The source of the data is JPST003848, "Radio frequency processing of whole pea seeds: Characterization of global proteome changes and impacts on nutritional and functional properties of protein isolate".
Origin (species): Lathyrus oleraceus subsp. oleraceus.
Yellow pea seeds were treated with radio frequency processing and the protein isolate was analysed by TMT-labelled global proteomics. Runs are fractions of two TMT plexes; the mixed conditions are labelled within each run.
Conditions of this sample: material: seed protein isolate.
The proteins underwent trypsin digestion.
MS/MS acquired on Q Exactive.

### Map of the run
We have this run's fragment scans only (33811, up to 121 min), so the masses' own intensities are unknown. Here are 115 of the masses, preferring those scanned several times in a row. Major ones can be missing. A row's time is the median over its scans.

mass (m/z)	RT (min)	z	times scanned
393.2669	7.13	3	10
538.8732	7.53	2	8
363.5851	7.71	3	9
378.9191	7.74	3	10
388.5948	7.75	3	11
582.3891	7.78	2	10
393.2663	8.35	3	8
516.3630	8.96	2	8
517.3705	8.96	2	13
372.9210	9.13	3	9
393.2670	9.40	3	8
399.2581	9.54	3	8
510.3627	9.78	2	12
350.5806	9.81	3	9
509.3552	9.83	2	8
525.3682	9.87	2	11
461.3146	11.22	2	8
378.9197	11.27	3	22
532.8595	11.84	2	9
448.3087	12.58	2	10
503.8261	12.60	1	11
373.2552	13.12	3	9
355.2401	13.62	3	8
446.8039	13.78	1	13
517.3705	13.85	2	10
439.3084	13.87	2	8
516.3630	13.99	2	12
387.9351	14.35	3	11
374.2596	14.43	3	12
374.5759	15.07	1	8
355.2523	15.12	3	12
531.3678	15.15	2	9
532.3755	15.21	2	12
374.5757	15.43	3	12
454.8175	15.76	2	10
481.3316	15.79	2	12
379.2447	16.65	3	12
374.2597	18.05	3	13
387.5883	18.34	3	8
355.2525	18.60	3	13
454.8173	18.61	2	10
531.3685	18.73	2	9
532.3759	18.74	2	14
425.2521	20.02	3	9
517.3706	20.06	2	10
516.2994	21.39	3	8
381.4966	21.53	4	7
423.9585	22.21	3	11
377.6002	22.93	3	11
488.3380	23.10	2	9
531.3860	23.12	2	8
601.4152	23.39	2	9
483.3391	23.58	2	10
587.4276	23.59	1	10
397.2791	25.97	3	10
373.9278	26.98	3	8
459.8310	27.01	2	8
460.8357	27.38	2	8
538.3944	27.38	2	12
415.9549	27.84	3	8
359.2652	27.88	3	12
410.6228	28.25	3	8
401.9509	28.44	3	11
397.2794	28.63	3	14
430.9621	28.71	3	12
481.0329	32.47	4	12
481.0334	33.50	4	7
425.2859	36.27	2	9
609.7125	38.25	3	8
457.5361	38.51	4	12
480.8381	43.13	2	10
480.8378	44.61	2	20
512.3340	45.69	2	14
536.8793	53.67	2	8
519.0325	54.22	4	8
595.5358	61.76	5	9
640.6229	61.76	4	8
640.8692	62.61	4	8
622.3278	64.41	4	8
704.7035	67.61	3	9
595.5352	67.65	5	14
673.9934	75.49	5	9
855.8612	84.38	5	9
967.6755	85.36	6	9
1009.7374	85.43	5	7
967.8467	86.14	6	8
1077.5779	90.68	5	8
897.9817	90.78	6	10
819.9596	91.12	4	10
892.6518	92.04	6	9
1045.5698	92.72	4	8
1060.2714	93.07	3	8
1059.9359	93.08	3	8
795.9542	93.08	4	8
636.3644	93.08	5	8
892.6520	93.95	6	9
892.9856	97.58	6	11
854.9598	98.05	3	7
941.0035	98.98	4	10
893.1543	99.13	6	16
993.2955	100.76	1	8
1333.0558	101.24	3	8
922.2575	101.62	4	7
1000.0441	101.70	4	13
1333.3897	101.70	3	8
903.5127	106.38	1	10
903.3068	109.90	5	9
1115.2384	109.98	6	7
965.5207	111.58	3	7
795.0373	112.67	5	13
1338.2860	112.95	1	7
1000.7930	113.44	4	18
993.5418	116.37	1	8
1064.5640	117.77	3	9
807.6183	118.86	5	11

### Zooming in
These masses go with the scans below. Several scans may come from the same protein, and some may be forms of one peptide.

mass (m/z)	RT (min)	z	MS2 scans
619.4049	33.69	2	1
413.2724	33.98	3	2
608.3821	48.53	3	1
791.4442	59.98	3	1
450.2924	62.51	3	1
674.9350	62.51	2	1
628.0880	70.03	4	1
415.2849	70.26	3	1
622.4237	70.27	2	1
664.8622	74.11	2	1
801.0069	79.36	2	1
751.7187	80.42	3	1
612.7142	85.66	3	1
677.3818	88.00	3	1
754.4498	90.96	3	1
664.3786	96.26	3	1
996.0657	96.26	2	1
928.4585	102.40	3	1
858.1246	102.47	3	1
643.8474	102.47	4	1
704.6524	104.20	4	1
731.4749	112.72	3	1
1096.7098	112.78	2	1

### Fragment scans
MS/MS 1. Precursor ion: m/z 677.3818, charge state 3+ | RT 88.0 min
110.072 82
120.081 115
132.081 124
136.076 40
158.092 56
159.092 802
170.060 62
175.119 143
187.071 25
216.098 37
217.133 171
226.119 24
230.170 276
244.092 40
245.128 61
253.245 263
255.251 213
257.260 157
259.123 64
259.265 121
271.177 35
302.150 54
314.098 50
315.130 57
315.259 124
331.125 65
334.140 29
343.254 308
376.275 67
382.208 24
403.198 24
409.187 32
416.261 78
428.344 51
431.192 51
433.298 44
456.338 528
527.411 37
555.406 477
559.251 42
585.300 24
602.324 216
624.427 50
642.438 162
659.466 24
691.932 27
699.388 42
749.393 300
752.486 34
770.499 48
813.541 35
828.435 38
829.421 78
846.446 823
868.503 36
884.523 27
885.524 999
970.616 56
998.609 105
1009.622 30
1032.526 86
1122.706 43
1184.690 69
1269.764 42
Proposed peptide: (tmt)-LLVSQDLWPFGEQLR (99%)
Peak identities:
120.081	imm F
158.092	y1-NH3
159.092	imm W
175.119	y1
187.071	int GE
216.098	int SQ
217.133	int PF-CO
230.170	whole tag
244.092	int QD
245.128	int PF
271.177	y2-NH3
302.150	int PFG
315.130	int GEQ
315.259	a1
331.125	int SQD
334.140	int FGE
343.254	b1
416.261	y3
428.344	a2
431.192	int PFGE
456.338	b2
527.411	a3
555.406	b3
559.251	int PFGEQ
585.300	y5-NH3
602.324	y5
624.427	b4-H2O
642.438	b4
749.393	y6
752.486	b5-H2O
770.499	b5
828.435	y7-H2O
829.421	y7-NH3
846.446	y7
868.503	b6-NH3
885.524	b6
970.616	a7
998.609	b7
1032.526	y8
1184.690	b8

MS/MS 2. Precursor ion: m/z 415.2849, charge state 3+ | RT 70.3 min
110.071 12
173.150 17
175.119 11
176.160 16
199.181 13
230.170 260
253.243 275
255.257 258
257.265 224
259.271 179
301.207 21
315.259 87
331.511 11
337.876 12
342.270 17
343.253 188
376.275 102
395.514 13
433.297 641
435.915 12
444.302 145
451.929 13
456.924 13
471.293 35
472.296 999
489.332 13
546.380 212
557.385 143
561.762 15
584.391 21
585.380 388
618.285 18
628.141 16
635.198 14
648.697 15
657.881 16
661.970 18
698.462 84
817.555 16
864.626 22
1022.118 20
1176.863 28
Proposed peptide: (tmt)-IEILLGK(tmt) (95%)
Peak identities:
230.170	whole tag
315.259	a1
343.253	b1
376.275	y1
433.297	y2
444.302	a2
472.296	b2
546.380	y3
557.385	a3
585.380	b3
698.462	b4

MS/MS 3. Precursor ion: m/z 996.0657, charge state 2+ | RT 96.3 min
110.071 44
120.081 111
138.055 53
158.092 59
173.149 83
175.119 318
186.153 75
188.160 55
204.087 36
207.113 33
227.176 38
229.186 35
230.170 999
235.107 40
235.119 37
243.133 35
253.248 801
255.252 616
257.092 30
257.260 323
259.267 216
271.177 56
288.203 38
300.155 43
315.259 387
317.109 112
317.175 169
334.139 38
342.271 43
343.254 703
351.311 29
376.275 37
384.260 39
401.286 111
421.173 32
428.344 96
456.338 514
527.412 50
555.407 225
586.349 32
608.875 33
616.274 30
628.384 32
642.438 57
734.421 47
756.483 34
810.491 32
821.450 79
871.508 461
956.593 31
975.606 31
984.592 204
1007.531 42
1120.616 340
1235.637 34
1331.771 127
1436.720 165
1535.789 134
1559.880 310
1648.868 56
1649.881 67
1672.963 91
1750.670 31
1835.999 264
Proposed peptide: (tmt)-LLVSNDLWSFGELLR (99%)
Peak identities:
120.081	imm F
158.092	y1-NH3
175.119	y1
207.113	int SF-CO
227.176	int LL
230.170	whole tag
235.107	int SF
243.133	int EL
271.177	y2-NH3
288.203	y2
300.155	int GEL
315.259	a1
317.109	int SND
334.139	int FGE
343.254	b1
384.260	y3-NH3
401.286	y3
421.173	int SFGE
428.344	a2
456.338	b2
527.412	a3
555.407	b3
642.438	b4
734.421	y6
756.483	b5
821.450	y7
871.508	b6
956.593	a7
984.592	b7
1007.531	y8
1120.616	y9
1235.637	y10
1436.720	y12
1535.789	y13
1648.868	y14
1649.881	y14 M+1

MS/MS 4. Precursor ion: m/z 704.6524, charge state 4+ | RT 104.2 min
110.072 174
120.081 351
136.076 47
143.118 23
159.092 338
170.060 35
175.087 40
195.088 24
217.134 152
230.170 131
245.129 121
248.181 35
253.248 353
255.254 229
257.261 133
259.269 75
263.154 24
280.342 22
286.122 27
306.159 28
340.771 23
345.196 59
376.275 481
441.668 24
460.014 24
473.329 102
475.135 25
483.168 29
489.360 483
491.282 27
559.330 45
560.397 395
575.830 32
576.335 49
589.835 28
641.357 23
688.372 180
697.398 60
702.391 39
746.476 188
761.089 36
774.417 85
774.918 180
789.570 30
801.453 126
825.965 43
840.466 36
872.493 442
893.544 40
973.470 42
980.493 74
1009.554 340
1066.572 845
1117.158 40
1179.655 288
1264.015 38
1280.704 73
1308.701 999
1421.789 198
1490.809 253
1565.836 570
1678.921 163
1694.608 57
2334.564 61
Proposed peptide: (tmt)-DLTELAHGIELSGLPFFWALK(tmt) (99%)
Peak identities:
110.072	imm H
120.081	imm F
159.092	imm W
195.088	int HG
217.134	int PF-CO
230.170	whole tag
245.129	int PF
345.196	b1
376.275	y1
489.360	y2
559.330	b3
560.397	y3
688.372	b4
702.391	b11-H2O++
746.476	y4
774.417	b13-H2O++
801.453	b5
872.493	b6
893.544	y5
1009.554	b7
1066.572	b8
1179.655	b9
1280.704	a10
1308.701	b10
1421.789	b11
1490.809	b12-H2O
1565.836	b13
1678.921	b14

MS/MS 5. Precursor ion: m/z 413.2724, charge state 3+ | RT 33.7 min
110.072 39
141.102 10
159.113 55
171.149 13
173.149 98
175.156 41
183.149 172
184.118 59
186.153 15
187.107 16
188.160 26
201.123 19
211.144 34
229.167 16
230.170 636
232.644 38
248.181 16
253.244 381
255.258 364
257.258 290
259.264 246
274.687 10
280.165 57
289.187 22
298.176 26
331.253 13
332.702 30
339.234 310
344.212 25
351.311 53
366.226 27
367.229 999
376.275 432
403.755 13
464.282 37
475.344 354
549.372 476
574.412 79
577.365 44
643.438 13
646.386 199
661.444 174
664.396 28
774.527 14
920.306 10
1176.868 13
Proposed peptide: (tmt)-HPLSVVK(tmt) (99%)
Peak identities:
110.072	imm H
159.113	int SV-CO
183.149	int PL-CO
184.118	b1++
187.107	int SV
201.123	int LS
211.144	int PL
230.170	whole tag
232.644	b2++
280.165	int PLS-H2O
289.187	b3++
298.176	int PLS
332.702	b4++
339.234	a1
367.229	b1
376.275	y1
464.282	b2
475.344	y2
549.372	a3
574.412	y3
577.365	b3
643.438	y4-H2O
646.386	b4-H2O
661.444	y4
664.396	b4
774.527	y5

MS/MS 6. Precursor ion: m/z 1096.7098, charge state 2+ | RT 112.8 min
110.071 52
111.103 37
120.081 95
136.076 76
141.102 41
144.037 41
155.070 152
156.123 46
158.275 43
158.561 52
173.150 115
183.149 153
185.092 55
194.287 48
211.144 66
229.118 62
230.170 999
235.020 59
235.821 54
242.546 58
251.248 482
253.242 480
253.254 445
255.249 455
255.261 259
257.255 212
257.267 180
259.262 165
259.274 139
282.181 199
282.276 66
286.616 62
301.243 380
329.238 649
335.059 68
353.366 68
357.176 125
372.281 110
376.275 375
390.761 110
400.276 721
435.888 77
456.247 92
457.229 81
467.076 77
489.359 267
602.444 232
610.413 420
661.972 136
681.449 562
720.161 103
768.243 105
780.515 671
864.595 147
Proposed peptide: (tmt)-VAPLAVLQDLEVLLLK(tmt) (99%)
Peak identities:
230.170	whole tag
282.181	int APL
301.243	a1
329.238	b1
357.176	int LQD
372.281	a2
376.275	y1
400.276	b2
456.247	int VLQD
457.229	int DLEV
489.359	y2
602.444	y3
610.413	b4
681.449	b5
780.515	b6

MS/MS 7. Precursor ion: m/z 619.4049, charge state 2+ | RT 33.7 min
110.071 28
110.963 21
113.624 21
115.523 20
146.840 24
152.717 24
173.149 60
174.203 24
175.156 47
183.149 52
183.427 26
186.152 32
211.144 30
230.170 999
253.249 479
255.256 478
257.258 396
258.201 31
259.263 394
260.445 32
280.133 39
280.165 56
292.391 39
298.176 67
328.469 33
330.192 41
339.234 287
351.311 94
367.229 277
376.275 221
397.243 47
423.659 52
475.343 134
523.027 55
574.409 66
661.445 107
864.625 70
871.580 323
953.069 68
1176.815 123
The same neutral mass as scan 5, at another charge and at about the same time. Recurring here: that scan's b1, y1, y2, y3 and y4.
Proposed peptide: (tmt)-HPLSVVK(tmt) (99%)
Peak identities:
110.071	imm H
230.170	whole tag
280.165	int PLS-H2O
298.176	int PLS
339.234	a1
367.229	b1
376.275	y1
397.243	int PLSV
475.343	y2
574.409	y3
661.445	y4
871.580	y6

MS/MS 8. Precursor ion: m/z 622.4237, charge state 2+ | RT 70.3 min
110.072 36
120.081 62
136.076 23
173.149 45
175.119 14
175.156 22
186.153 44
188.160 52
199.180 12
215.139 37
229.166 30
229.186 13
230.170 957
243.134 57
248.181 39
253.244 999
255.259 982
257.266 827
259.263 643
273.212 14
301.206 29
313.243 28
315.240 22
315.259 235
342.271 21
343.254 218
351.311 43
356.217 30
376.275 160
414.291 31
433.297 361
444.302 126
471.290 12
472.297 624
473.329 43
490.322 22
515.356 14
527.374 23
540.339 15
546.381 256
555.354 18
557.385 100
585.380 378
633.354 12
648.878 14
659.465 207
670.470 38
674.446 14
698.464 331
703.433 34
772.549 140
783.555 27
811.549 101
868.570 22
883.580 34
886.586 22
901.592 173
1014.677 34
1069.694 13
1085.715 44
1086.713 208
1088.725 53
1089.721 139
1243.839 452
Same neutral mass as scan 2, in a different charge state and at about the same time. Shared peaks include scan 2's b1, b2, b3, b4, y1, y2 and y3.
Proposed peptide: (tmt)-IEILLGK(tmt) (98%)
Peak identities:
230.170	whole tag
315.259	a1
343.254	b1
356.217	int EIL
376.275	y1
433.297	y2
444.302	a2
472.297	b2
546.381	y3
557.385	a3
585.380	b3
659.465	y4
670.470	a4
698.464	b4
772.549	y5
783.555	a5
811.549	b5
868.570	b6
883.580	y6-H2O
901.592	y6
1243.839	prec

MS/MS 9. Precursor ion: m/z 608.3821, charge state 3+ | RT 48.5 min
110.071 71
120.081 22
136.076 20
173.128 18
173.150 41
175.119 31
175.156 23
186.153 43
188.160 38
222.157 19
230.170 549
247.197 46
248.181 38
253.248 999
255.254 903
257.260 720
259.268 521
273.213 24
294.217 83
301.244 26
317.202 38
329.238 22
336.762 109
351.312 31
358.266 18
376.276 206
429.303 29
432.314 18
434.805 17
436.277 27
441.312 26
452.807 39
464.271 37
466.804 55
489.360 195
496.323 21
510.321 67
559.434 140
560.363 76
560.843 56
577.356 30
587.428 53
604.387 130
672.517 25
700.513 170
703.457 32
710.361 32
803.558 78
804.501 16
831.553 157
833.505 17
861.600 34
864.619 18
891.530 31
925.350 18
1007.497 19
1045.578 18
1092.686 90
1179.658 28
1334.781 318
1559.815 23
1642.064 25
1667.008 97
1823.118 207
Proposed peptide: (tmt)-K(tmt)IMTSTVDIK(tmt) (99%)
Peak identities:
230.170	whole tag
294.217	b1++
358.266	y1-H2O
376.276	y1
466.804	b4++
489.360	y2
510.321	b5++
559.434	a1
560.843	b6++
587.428	b1
604.387	y3
672.517	a2
700.513	b2
703.457	y4
803.558	a3
804.501	y5
831.553	b3
891.530	y6
1334.781	b8
1823.118	prec

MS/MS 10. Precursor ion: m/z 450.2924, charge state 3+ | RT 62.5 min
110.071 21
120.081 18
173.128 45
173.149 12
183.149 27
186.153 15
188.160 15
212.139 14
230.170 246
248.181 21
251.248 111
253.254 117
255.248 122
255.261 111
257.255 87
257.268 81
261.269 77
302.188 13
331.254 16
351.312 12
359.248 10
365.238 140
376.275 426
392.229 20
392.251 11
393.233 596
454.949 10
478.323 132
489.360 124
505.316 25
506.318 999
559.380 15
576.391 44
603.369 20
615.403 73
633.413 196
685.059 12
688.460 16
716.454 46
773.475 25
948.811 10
Proposed peptide: (tmt)-YLPIGSLK(tmt) (99%)
Peak identities:
230.170	whole tag
359.248	y1-NH3
365.238	a1
376.275	y1
393.233	b1
478.323	a2
489.360	y2
506.318	b2
576.391	y3
603.369	b3
615.403	y4-H2O
633.413	y4
688.460	a4
716.454	b4
773.475	b5

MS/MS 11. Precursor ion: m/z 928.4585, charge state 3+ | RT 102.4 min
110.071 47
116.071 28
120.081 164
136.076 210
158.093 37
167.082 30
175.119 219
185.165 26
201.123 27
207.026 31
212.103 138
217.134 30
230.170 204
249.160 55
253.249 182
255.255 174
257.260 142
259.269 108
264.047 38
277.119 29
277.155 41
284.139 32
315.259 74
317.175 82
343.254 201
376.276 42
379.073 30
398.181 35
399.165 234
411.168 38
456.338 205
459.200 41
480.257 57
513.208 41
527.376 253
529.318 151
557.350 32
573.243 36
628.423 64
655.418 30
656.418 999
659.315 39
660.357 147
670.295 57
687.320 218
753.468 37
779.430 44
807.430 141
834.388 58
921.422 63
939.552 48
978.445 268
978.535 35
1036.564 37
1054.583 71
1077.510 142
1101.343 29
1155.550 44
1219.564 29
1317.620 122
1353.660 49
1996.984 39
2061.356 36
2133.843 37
Proposed peptide: [+229.1629]-IIAEPWDC[+45.9877]GGLYLVGSFPNWDR (90%)
Peak identities:
120.081	imm F
136.076	imm Y
158.093	y1-NH3
175.119	y1
207.026	int C[+45.9877]G
212.103	int PN
230.170	whole tag
249.160	int LY-CO
264.047	int C[+45.9877]GG
277.155	int LY
284.139	int PW
315.259	a1
343.254	b1
379.073	int DC[+45.9877]GG
398.181	int PNW
399.165	int PWD
456.338	b2
459.200	y3-NH3
513.208	int PNWD
527.376	b3
573.243	y4-NH3
628.423	a4
656.418	b4
670.295	y5-NH3
687.320	y5
753.468	b5
834.388	y6
921.422	y7
939.552	b6
978.445	y8
1036.564	b7-H2O
1054.583	b7
1077.510	y9
1317.620	b10
1353.660	y11

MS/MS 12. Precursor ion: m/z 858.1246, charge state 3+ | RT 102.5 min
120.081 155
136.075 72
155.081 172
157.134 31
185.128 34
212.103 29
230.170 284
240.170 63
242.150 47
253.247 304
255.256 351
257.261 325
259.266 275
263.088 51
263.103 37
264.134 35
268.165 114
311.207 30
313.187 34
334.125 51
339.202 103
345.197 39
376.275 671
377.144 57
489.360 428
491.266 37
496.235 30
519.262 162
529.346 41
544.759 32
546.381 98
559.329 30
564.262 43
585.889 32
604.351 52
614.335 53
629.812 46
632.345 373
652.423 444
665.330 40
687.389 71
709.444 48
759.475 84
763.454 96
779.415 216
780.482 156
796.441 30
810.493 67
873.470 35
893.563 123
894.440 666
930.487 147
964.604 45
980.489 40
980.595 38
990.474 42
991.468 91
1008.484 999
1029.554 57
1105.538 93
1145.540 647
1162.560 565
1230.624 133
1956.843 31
Proposed peptide: [+229.1629]-DSSLFDNPGLAC[+45.9877]LALQYIK[+229.1629] (90%)
Peak identities:
120.081	imm F
136.075	imm Y
155.081	int PG
157.134	int LA-CO
185.128	int LA
212.103	int NP
230.170	whole tag
242.150	int LQ
263.088	int C[+45.9877]L
263.103	int FD
268.165	int PGL
313.187	int ALQ
334.125	int LAC[+45.9877]
339.202	int PGLA
345.197	b1
376.275	y1
377.144	int FDN
489.360	y2
491.266	a3
519.262	b3
604.351	a4
614.335	b4-H2O
632.345	b4
652.423	y3
763.454	y4-NH3
779.415	b5
780.482	y4
893.563	y5
894.440	b6
964.604	y6
980.489	a7
990.474	b7-H2O
1008.484	b7
1105.538	b8
1145.540	b9-NH3
1162.560	b9

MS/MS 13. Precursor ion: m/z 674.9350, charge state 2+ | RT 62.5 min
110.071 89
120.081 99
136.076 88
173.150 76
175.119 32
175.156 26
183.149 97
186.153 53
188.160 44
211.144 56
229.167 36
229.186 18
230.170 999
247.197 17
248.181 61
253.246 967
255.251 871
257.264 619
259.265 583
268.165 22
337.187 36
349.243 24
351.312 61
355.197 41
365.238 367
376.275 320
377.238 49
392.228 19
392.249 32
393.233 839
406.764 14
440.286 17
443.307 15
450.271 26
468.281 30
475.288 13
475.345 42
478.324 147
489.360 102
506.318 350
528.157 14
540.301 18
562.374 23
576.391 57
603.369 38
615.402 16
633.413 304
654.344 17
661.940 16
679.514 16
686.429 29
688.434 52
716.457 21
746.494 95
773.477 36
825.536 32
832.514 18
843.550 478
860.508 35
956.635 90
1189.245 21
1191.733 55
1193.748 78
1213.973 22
Same neutral mass as scan 10, at another charge and at about the same time. Shared peaks include that scan's b2, b3, b4, b5, y1, y2, y3 and y4.
Proposed peptide: (tmt)-YLPIGSLK(tmt) (99%)
Peak identities:
136.076	imm Y
230.170	whole tag
268.165	int PIG
355.197	int PIGS
365.238	a1
376.275	y1
393.233	b1
468.281	int PIGSL
478.324	a2
489.360	y2
506.318	b2
576.391	y3
603.369	b3
615.402	y4-H2O
633.413	y4
716.457	b4
746.494	y5
773.477	b5
825.536	y6-H2O
832.514	a6
843.550	y6
860.508	b6
956.635	y7

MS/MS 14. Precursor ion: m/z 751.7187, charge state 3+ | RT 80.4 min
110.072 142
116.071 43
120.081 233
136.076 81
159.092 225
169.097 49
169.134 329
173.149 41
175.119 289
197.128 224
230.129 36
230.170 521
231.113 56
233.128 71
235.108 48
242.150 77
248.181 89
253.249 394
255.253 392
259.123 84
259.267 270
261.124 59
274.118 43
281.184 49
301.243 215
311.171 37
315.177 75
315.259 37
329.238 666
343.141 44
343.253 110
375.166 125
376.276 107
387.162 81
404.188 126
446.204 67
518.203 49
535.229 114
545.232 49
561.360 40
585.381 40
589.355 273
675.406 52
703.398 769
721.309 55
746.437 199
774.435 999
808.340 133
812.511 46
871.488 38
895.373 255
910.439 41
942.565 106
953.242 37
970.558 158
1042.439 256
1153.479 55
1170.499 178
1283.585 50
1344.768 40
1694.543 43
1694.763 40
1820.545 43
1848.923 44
Proposed peptide: (tmt)-VPYNAPVIQFSSWMGGDR (99%)
Peak identities:
120.081	imm F
136.076	imm Y
159.092	imm W
169.097	int AP
169.134	int PV-CO
175.119	y1
197.128	int PV
230.170	whole tag
233.128	int PY-CO
235.108	int FS
242.150	int IQ
261.124	int PY
274.118	int SW
301.243	a1
329.238	b1
375.166	int PYN
387.162	y4-NH3
404.188	y4
446.204	int PYNA
518.203	y5-NH3
535.229	y5
561.360	a3
589.355	b3
675.406	a4
703.398	b4
721.309	y6
746.437	a5
774.435	b5
808.340	y7
871.488	b6
895.373	y8
942.565	a7
970.558	b7
1042.439	y9
1153.479	y10-NH3
1170.499	y10
1283.585	y11

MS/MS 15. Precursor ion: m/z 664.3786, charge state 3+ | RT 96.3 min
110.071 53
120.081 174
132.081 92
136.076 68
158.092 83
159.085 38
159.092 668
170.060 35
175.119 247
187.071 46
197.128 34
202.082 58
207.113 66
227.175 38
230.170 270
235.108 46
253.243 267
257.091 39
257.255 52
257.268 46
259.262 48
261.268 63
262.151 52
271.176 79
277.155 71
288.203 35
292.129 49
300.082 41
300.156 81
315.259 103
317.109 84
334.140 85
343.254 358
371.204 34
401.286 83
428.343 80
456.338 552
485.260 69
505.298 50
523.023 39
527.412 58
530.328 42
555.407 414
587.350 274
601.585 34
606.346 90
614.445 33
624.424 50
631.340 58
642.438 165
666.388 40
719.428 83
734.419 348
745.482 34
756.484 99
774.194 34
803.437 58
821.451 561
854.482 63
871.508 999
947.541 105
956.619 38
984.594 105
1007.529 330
Same neutral mass as scan 3, in a different charge state and at about the same time. Recurring here: scan 3's b6, b7, y1, y2, y3, y6, y7 and y8.
Proposed peptide: (tmt)-LLVSNDLWSFGELLR (99%)
Peak identities:
120.081	imm F
158.092	y1-NH3
159.092	imm W
175.119	y1
187.071	int GE
202.082	int SN
207.113	int SF-CO
227.175	int LL
230.170	whole tag
235.108	int SF
271.176	y2-NH3
288.203	y2
292.129	int SFG
300.156	int GEL
315.259	a1
317.109	int SND
334.140	int FGE
343.254	b1
401.286	y3
428.343	a2
456.338	b2
527.412	a3
530.328	y4
555.407	b3
587.350	y5
614.445	a4
624.424	b4-H2O
642.438	b4
734.419	y6
756.484	b5
803.437	y7-H2O
821.451	y7
854.482	b6-NH3
871.508	b6
984.594	b7
1007.529	y8

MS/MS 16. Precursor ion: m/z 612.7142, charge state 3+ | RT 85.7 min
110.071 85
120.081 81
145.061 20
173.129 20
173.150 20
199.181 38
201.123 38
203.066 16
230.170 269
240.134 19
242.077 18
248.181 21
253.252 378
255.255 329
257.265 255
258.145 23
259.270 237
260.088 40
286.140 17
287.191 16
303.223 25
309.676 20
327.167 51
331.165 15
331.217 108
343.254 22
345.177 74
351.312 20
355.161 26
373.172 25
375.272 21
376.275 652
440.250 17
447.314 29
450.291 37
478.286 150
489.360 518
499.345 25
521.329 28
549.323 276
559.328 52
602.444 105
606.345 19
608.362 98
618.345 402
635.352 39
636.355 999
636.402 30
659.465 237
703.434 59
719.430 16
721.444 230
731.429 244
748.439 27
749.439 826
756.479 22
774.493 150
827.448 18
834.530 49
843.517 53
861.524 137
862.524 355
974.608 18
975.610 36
Proposed peptide: (tmt)-TFASLILSN(deam)GLIK(tmt) (99%)
Peak identities:
120.081	imm F
173.129	int SL-CO
201.123	int SL
203.066	int SN(deam)
230.170	whole tag
242.077	int SN(deam)G-H2O
260.088	int SN(deam)G
286.140	int N(deam)GL
303.223	a1
331.217	b1
373.172	int LSN(deam)G
376.275	y1
450.291	a2
478.286	b2
489.360	y2
521.329	a3
549.323	b3
602.444	y3
608.362	a4
618.345	b4-H2O
636.355	b4
659.465	y4
721.444	a5
731.429	b5-H2O
749.439	b5
774.493	y5
834.530	a6
843.517	y6-H2O
861.524	y6
862.524	b6
974.608	y7
975.610	b7

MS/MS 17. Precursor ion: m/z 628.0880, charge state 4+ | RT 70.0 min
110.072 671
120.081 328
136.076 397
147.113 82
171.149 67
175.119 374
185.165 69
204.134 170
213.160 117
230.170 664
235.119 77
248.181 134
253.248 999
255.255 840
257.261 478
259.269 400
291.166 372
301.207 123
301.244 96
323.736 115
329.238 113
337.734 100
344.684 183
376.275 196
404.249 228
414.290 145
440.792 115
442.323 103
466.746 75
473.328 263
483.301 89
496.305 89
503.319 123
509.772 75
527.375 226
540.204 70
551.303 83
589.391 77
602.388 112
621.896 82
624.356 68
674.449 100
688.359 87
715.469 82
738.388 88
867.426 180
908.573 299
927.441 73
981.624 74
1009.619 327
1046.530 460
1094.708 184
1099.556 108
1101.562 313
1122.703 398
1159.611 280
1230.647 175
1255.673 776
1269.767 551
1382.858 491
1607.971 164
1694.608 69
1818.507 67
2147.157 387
Proposed peptide: (tmt)-SFSHMLNLANLAEEVQIAHR (99%)
Peak identities:
110.072	imm H
120.081	imm F
175.119	y1
230.170	whole tag
344.684	b4++
466.746	b6++
496.305	y4
551.303	b3
624.356	y5
688.359	b4
1046.530	b7
1159.611	b8
1230.647	b9

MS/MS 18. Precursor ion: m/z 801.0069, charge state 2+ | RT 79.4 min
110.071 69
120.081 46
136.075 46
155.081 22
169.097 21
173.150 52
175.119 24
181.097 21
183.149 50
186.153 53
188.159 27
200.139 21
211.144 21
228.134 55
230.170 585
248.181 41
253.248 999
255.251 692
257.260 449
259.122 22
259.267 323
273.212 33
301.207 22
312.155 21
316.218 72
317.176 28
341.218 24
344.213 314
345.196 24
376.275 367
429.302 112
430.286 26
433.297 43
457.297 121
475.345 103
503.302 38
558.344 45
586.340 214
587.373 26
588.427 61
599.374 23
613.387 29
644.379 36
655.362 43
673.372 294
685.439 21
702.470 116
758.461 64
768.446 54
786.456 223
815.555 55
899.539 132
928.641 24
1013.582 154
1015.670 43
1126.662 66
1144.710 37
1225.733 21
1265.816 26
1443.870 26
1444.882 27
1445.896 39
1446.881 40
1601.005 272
Proposed peptide: (tmt)-NIESLINLVK(tmt) (99%)
Peak identities:
230.170	whole tag
316.218	a1
341.218	int LIN
344.213	b1
376.275	y1
429.302	a2
457.297	b2
475.345	y2
558.344	a3
586.340	b3
588.427	y3
655.362	b4-H2O
673.372	b4
685.439	y4-NH3
702.470	y4
758.461	a5
768.446	b5-H2O
786.456	b5
815.555	y5
899.539	b6
928.641	y6
1013.582	b7
1015.670	y7
1126.662	b8
1144.710	y8
1225.733	b9
1601.005	prec

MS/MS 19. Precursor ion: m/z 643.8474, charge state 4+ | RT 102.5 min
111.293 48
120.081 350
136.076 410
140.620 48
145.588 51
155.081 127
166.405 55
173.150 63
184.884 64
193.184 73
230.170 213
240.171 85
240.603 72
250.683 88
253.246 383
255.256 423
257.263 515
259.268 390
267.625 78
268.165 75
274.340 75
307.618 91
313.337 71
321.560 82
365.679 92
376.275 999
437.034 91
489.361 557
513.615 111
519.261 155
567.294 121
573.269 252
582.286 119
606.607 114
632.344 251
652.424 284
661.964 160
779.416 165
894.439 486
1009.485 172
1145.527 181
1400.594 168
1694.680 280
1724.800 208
The same neutral mass as scan 12, in a different charge state and at about the same time. Shared peaks include that scan's b3, b4, b5, b6, y1, y2 and y3.
Proposed peptide: [+229.1629]-DSSLFDNPGLAC[+45.9877]LALQYIK[+229.1629] (90%)
Peak identities:
120.081	imm F
136.076	imm Y
155.081	int PG
230.170	whole tag
268.165	int PGL
376.275	y1
489.361	y2
519.261	b3
632.344	b4
652.424	y3
779.416	b5
894.439	b6
1145.527	b9-NH3

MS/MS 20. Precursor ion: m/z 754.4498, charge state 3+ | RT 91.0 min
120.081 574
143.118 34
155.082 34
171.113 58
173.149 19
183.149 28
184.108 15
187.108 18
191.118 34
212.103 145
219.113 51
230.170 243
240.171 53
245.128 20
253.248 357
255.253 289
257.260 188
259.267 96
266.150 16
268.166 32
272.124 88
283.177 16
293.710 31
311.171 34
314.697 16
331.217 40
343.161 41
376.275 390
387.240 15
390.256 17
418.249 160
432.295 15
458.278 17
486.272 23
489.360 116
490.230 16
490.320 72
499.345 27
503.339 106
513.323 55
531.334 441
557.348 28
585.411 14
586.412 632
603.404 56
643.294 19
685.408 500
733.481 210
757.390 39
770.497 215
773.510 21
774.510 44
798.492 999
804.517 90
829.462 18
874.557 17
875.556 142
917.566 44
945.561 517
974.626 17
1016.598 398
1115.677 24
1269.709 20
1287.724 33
Proposed peptide: (tmt)-TSIPGIFAVGDVAAFPLK(tmt) (99%)
Peak identities:
120.081	imm F
143.118	int GI-CO
155.082	int PG
171.113	int GI
191.118	int FA-CO
219.113	int FA
230.170	whole tag
245.128	int FP
268.166	int IPG
272.124	int VGD
293.710	y3++
331.217	b1
343.161	int AVGD
376.275	y1
390.256	a2
418.249	b2
486.272	int PGIFA
489.360	y2
503.339	a3
513.323	b3-H2O
531.334	b3
586.412	y3
685.408	b5
733.481	y4
770.497	a6
798.492	b6
804.517	y5
875.556	y6
917.566	a7
945.561	b7
974.626	y7
1016.598	b8
1269.709	b11-H2O
1287.724	b11

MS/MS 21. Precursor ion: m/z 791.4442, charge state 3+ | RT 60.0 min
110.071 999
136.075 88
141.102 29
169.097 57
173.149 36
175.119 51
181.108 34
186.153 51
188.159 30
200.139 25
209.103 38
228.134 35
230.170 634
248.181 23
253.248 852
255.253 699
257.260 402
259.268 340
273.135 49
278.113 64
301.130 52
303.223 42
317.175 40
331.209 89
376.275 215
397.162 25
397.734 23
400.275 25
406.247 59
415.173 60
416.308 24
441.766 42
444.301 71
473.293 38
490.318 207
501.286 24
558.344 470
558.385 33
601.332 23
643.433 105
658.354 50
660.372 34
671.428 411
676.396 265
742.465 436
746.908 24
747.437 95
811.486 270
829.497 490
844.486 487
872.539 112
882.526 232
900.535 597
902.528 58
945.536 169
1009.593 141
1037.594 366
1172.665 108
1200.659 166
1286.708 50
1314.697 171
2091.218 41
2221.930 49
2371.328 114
Proposed peptide: (tmt)-TLNIASAHYNITPAWNK(tmt) (99%)
Peak identities:
110.071	imm H
136.075	imm Y
141.102	int PA-CO
169.097	int PA
181.108	int AH-CO
200.139	int LN-CO
209.103	int AH
228.134	int LN
230.170	whole tag
273.135	int HY-CO
278.113	int YN
301.130	int HY
303.223	a1
376.275	y1
415.173	int HYN
416.308	a2
444.301	b2
473.293	y2-NH3
490.318	y2
558.344	b3
643.433	a4
671.428	b4
676.396	y3
742.465	b5
747.437	y4
811.486	b6-H2O
829.497	b6
844.486	y5
872.539	a7
882.526	b7-H2O
900.535	b7
945.536	y6
1009.593	a8
1037.594	b8
1172.665	y8
1200.659	b9
1286.708	a10
1314.697	b10

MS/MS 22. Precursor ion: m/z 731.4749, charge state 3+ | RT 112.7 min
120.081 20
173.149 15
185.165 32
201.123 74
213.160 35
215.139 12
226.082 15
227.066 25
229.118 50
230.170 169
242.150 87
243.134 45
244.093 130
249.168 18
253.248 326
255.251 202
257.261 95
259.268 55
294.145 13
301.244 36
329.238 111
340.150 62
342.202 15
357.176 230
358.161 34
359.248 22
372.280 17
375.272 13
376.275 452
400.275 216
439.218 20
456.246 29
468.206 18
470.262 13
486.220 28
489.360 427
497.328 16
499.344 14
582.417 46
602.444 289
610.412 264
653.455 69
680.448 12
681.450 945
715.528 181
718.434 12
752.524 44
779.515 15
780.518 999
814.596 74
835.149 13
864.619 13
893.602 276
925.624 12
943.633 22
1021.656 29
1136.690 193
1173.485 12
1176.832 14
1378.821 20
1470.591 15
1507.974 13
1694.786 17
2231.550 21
The same neutral mass as scan 6, in a different charge state and at about the same time. The peaks in common include scan 6's b1, b2, b4, b5, b6, y1, y2 and y3.
Proposed peptide: (tmt)-VAPLAVLQDLEVLLLK(tmt) (99%)
Peak identities:
185.165	int VL-CO
201.123	int DL-CO
213.160	int VL
215.139	int LE-CO
229.118	int DL
230.170	whole tag
242.150	int LQ
243.134	int LE
244.093	int QD
301.244	a1
329.238	b1
340.150	int DLE-H2O
342.202	int LEV
357.176	int LQD
358.161	int DLE
359.248	y1-NH3
372.280	a2
376.275	y1
400.275	b2
456.246	int VLQD
470.262	int LQDL
486.220	int QDLE
489.360	y2
497.328	b3
582.417	a4
602.444	y3
610.412	b4
653.455	a5
681.450	b5
715.528	y4
752.524	a6
780.518	b6
814.596	y5
893.602	b7
925.624	y6-H2O
943.633	y6
1021.656	b8
1136.690	b9
1378.821	b11

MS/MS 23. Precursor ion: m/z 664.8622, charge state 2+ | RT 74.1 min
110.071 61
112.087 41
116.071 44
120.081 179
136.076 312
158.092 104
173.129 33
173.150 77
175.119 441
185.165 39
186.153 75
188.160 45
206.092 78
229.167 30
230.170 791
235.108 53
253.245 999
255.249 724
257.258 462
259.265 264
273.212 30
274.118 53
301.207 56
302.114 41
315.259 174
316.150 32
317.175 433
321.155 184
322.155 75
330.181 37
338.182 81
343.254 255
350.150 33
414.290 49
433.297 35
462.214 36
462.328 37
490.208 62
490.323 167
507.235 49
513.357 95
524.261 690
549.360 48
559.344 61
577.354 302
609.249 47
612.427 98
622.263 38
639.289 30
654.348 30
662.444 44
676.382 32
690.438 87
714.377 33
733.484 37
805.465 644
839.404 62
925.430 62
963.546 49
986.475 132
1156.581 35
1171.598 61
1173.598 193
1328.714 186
Proposed peptide: (tmt)-LFSIDWYR (99%)
Peak identities:
112.087	imm R-NH3
120.081	imm F
136.076	imm Y
158.092	y1-NH3
175.119	y1
230.170	whole tag
235.108	int FS
274.118	int DW-CO
302.114	int DW
315.259	a1
316.150	int SID
321.155	y2-NH3
322.155	int WY-CO
338.182	y2
343.254	b1
350.150	int WY
462.328	a2
490.323	b2
507.235	y3-NH3
524.261	y3
549.360	a3
559.344	b3-H2O
577.354	b3
622.263	y4-NH3
639.289	y4
662.444	a4
690.438	b4
805.465	b5
839.404	y6
986.475	y7
1328.714	prec

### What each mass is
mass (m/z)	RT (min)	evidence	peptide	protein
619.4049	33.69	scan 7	(tmt)-HPLSVVK(tmt)	Fasciclin-like arabinogalactan protein 10 (A0A9D4XWT6)
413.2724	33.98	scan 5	(tmt)-HPLSVVK(tmt)	Fasciclin-like arabinogalactan protein 10 (A0A9D4XWT6)
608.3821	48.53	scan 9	(tmt)-K(tmt)IMTSTVDIK(tmt)	DNA/RNA-binding protein Alba-like domain-containing protein (A0A9D5A237)
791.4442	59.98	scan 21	(tmt)-TLNIASAHYNITPAWNK(tmt)	Soyasaponin III rhamnosyltransferase (A0A9D5H1C9)
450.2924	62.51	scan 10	(tmt)-YLPIGSLK(tmt)	Fasciclin-like arabinogalactan protein 10 (A0A9D4XWT6)
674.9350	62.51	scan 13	(tmt)-YLPIGSLK(tmt)	Fasciclin-like arabinogalactan protein 10 (A0A9D4XWT6)
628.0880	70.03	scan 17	(tmt)-SFSHMLNLANLAEEVQIAHR	phosphoenolpyruvate carboxylase (A0A9D5ASN8)
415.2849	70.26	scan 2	(tmt)-IEILLGK(tmt)	DNA/RNA-binding protein Alba-like domain-containing protein (A0A9D5A237)
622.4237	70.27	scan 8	(tmt)-IEILLGK(tmt)	DNA/RNA-binding protein Alba-like domain-containing protein (A0A9D5A237)
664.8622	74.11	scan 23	(tmt)-LFSIDWYR	phosphoenolpyruvate carboxylase (A0A9D5ASN8)
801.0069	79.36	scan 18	(tmt)-NIESLINLVK(tmt)	Soyasaponin III rhamnosyltransferase (A0A9D5H1C9)
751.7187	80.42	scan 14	(tmt)-VPYNAPVIQFSSWMGGDR	a variant or close relative of phosphoenolpyruvate carboxylase (A0A9D5ASN8)
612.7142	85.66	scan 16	(tmt)-TFASLILSN(deam)GLIK(tmt)	Fasciclin-like arabinogalactan protein 10 (A0A9D4XWT6)
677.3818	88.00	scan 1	(tmt)-LLVSQDLWPFGEQLR	a variant or close relative of phosphoenolpyruvate carboxylase (A0A9D5ASN8)
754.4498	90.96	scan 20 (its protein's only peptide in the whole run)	(tmt)-TSIPGIFAVGDVAAFPLK(tmt)	monodehydroascorbate reductase (NADH) (A0A9D4ZSE2) (rests on one peptide)
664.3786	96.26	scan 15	(tmt)-LLVSNDLWSFGELLR	phosphoenolpyruvate carboxylase (A0A9D5ASN8)
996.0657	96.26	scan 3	(tmt)-LLVSNDLWSFGELLR	phosphoenolpyruvate carboxylase (A0A9D5ASN8)
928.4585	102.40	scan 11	[+229.1629]-IIAEPWDC[+45.9877]GGLYLVGSFPNWDR	isoamylase (A0A9D4WN97)
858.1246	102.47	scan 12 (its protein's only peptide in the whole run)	[+229.1629]-DSSLFDNPGLAC[+45.9877]LALQYIK[+229.1629]	Ferredoxin-like protein (A0A9D4WNI8) (rests on one peptide)
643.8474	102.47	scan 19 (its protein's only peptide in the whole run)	[+229.1629]-DSSLFDNPGLAC[+45.9877]LALQYIK[+229.1629]	Ferredoxin-like protein (A0A9D4WNI8) (rests on one peptide)
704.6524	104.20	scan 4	(tmt)-DLTELAHGIELSGLPFFWALK(tmt)	Soyasaponin III rhamnosyltransferase (A0A9D5H1C9)
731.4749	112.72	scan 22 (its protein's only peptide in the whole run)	(tmt)-VAPLAVLQDLEVLLLK(tmt)	ARM repeat superfamily protein (A0A9D4Y5J2) (rests on one peptide)
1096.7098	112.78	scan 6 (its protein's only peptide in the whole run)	(tmt)-VAPLAVLQDLEVLLLK(tmt)	ARM repeat superfamily protein (A0A9D4Y5J2) (rests on one peptide)

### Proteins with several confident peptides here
- Scans 1, 3, 14, 15, 17 and 23: 5 peptides of phosphoenolpyruvate carboxylase (KIW84_044165, A0A9D5ASN8) or of its close relatives.
- Scans 2, 8 and 9: 2 peptides of DNA/RNA-binding protein Alba-like domain-containing protein (KIW84_077050, A0A9D5A237). These scans cover residues 77-86 and 99-105 of its 133 residues.
- Scans 4, 18 and 21: 3 peptides of Soyasaponin III rhamnosyltransferase (KIW84_015765, A0A9D5H1C9). These scans cover residues 69-78, 143-159 and 305-325 of its 481 residues.
- Scans 5, 7, 10, 13 and 16: 3 peptides of Fasciclin-like arabinogalactan protein 10 (KIW84_033783, A0A9D4XWT6). These scans cover residues 75-81, 198-210 and 258-265 of its 424 residues.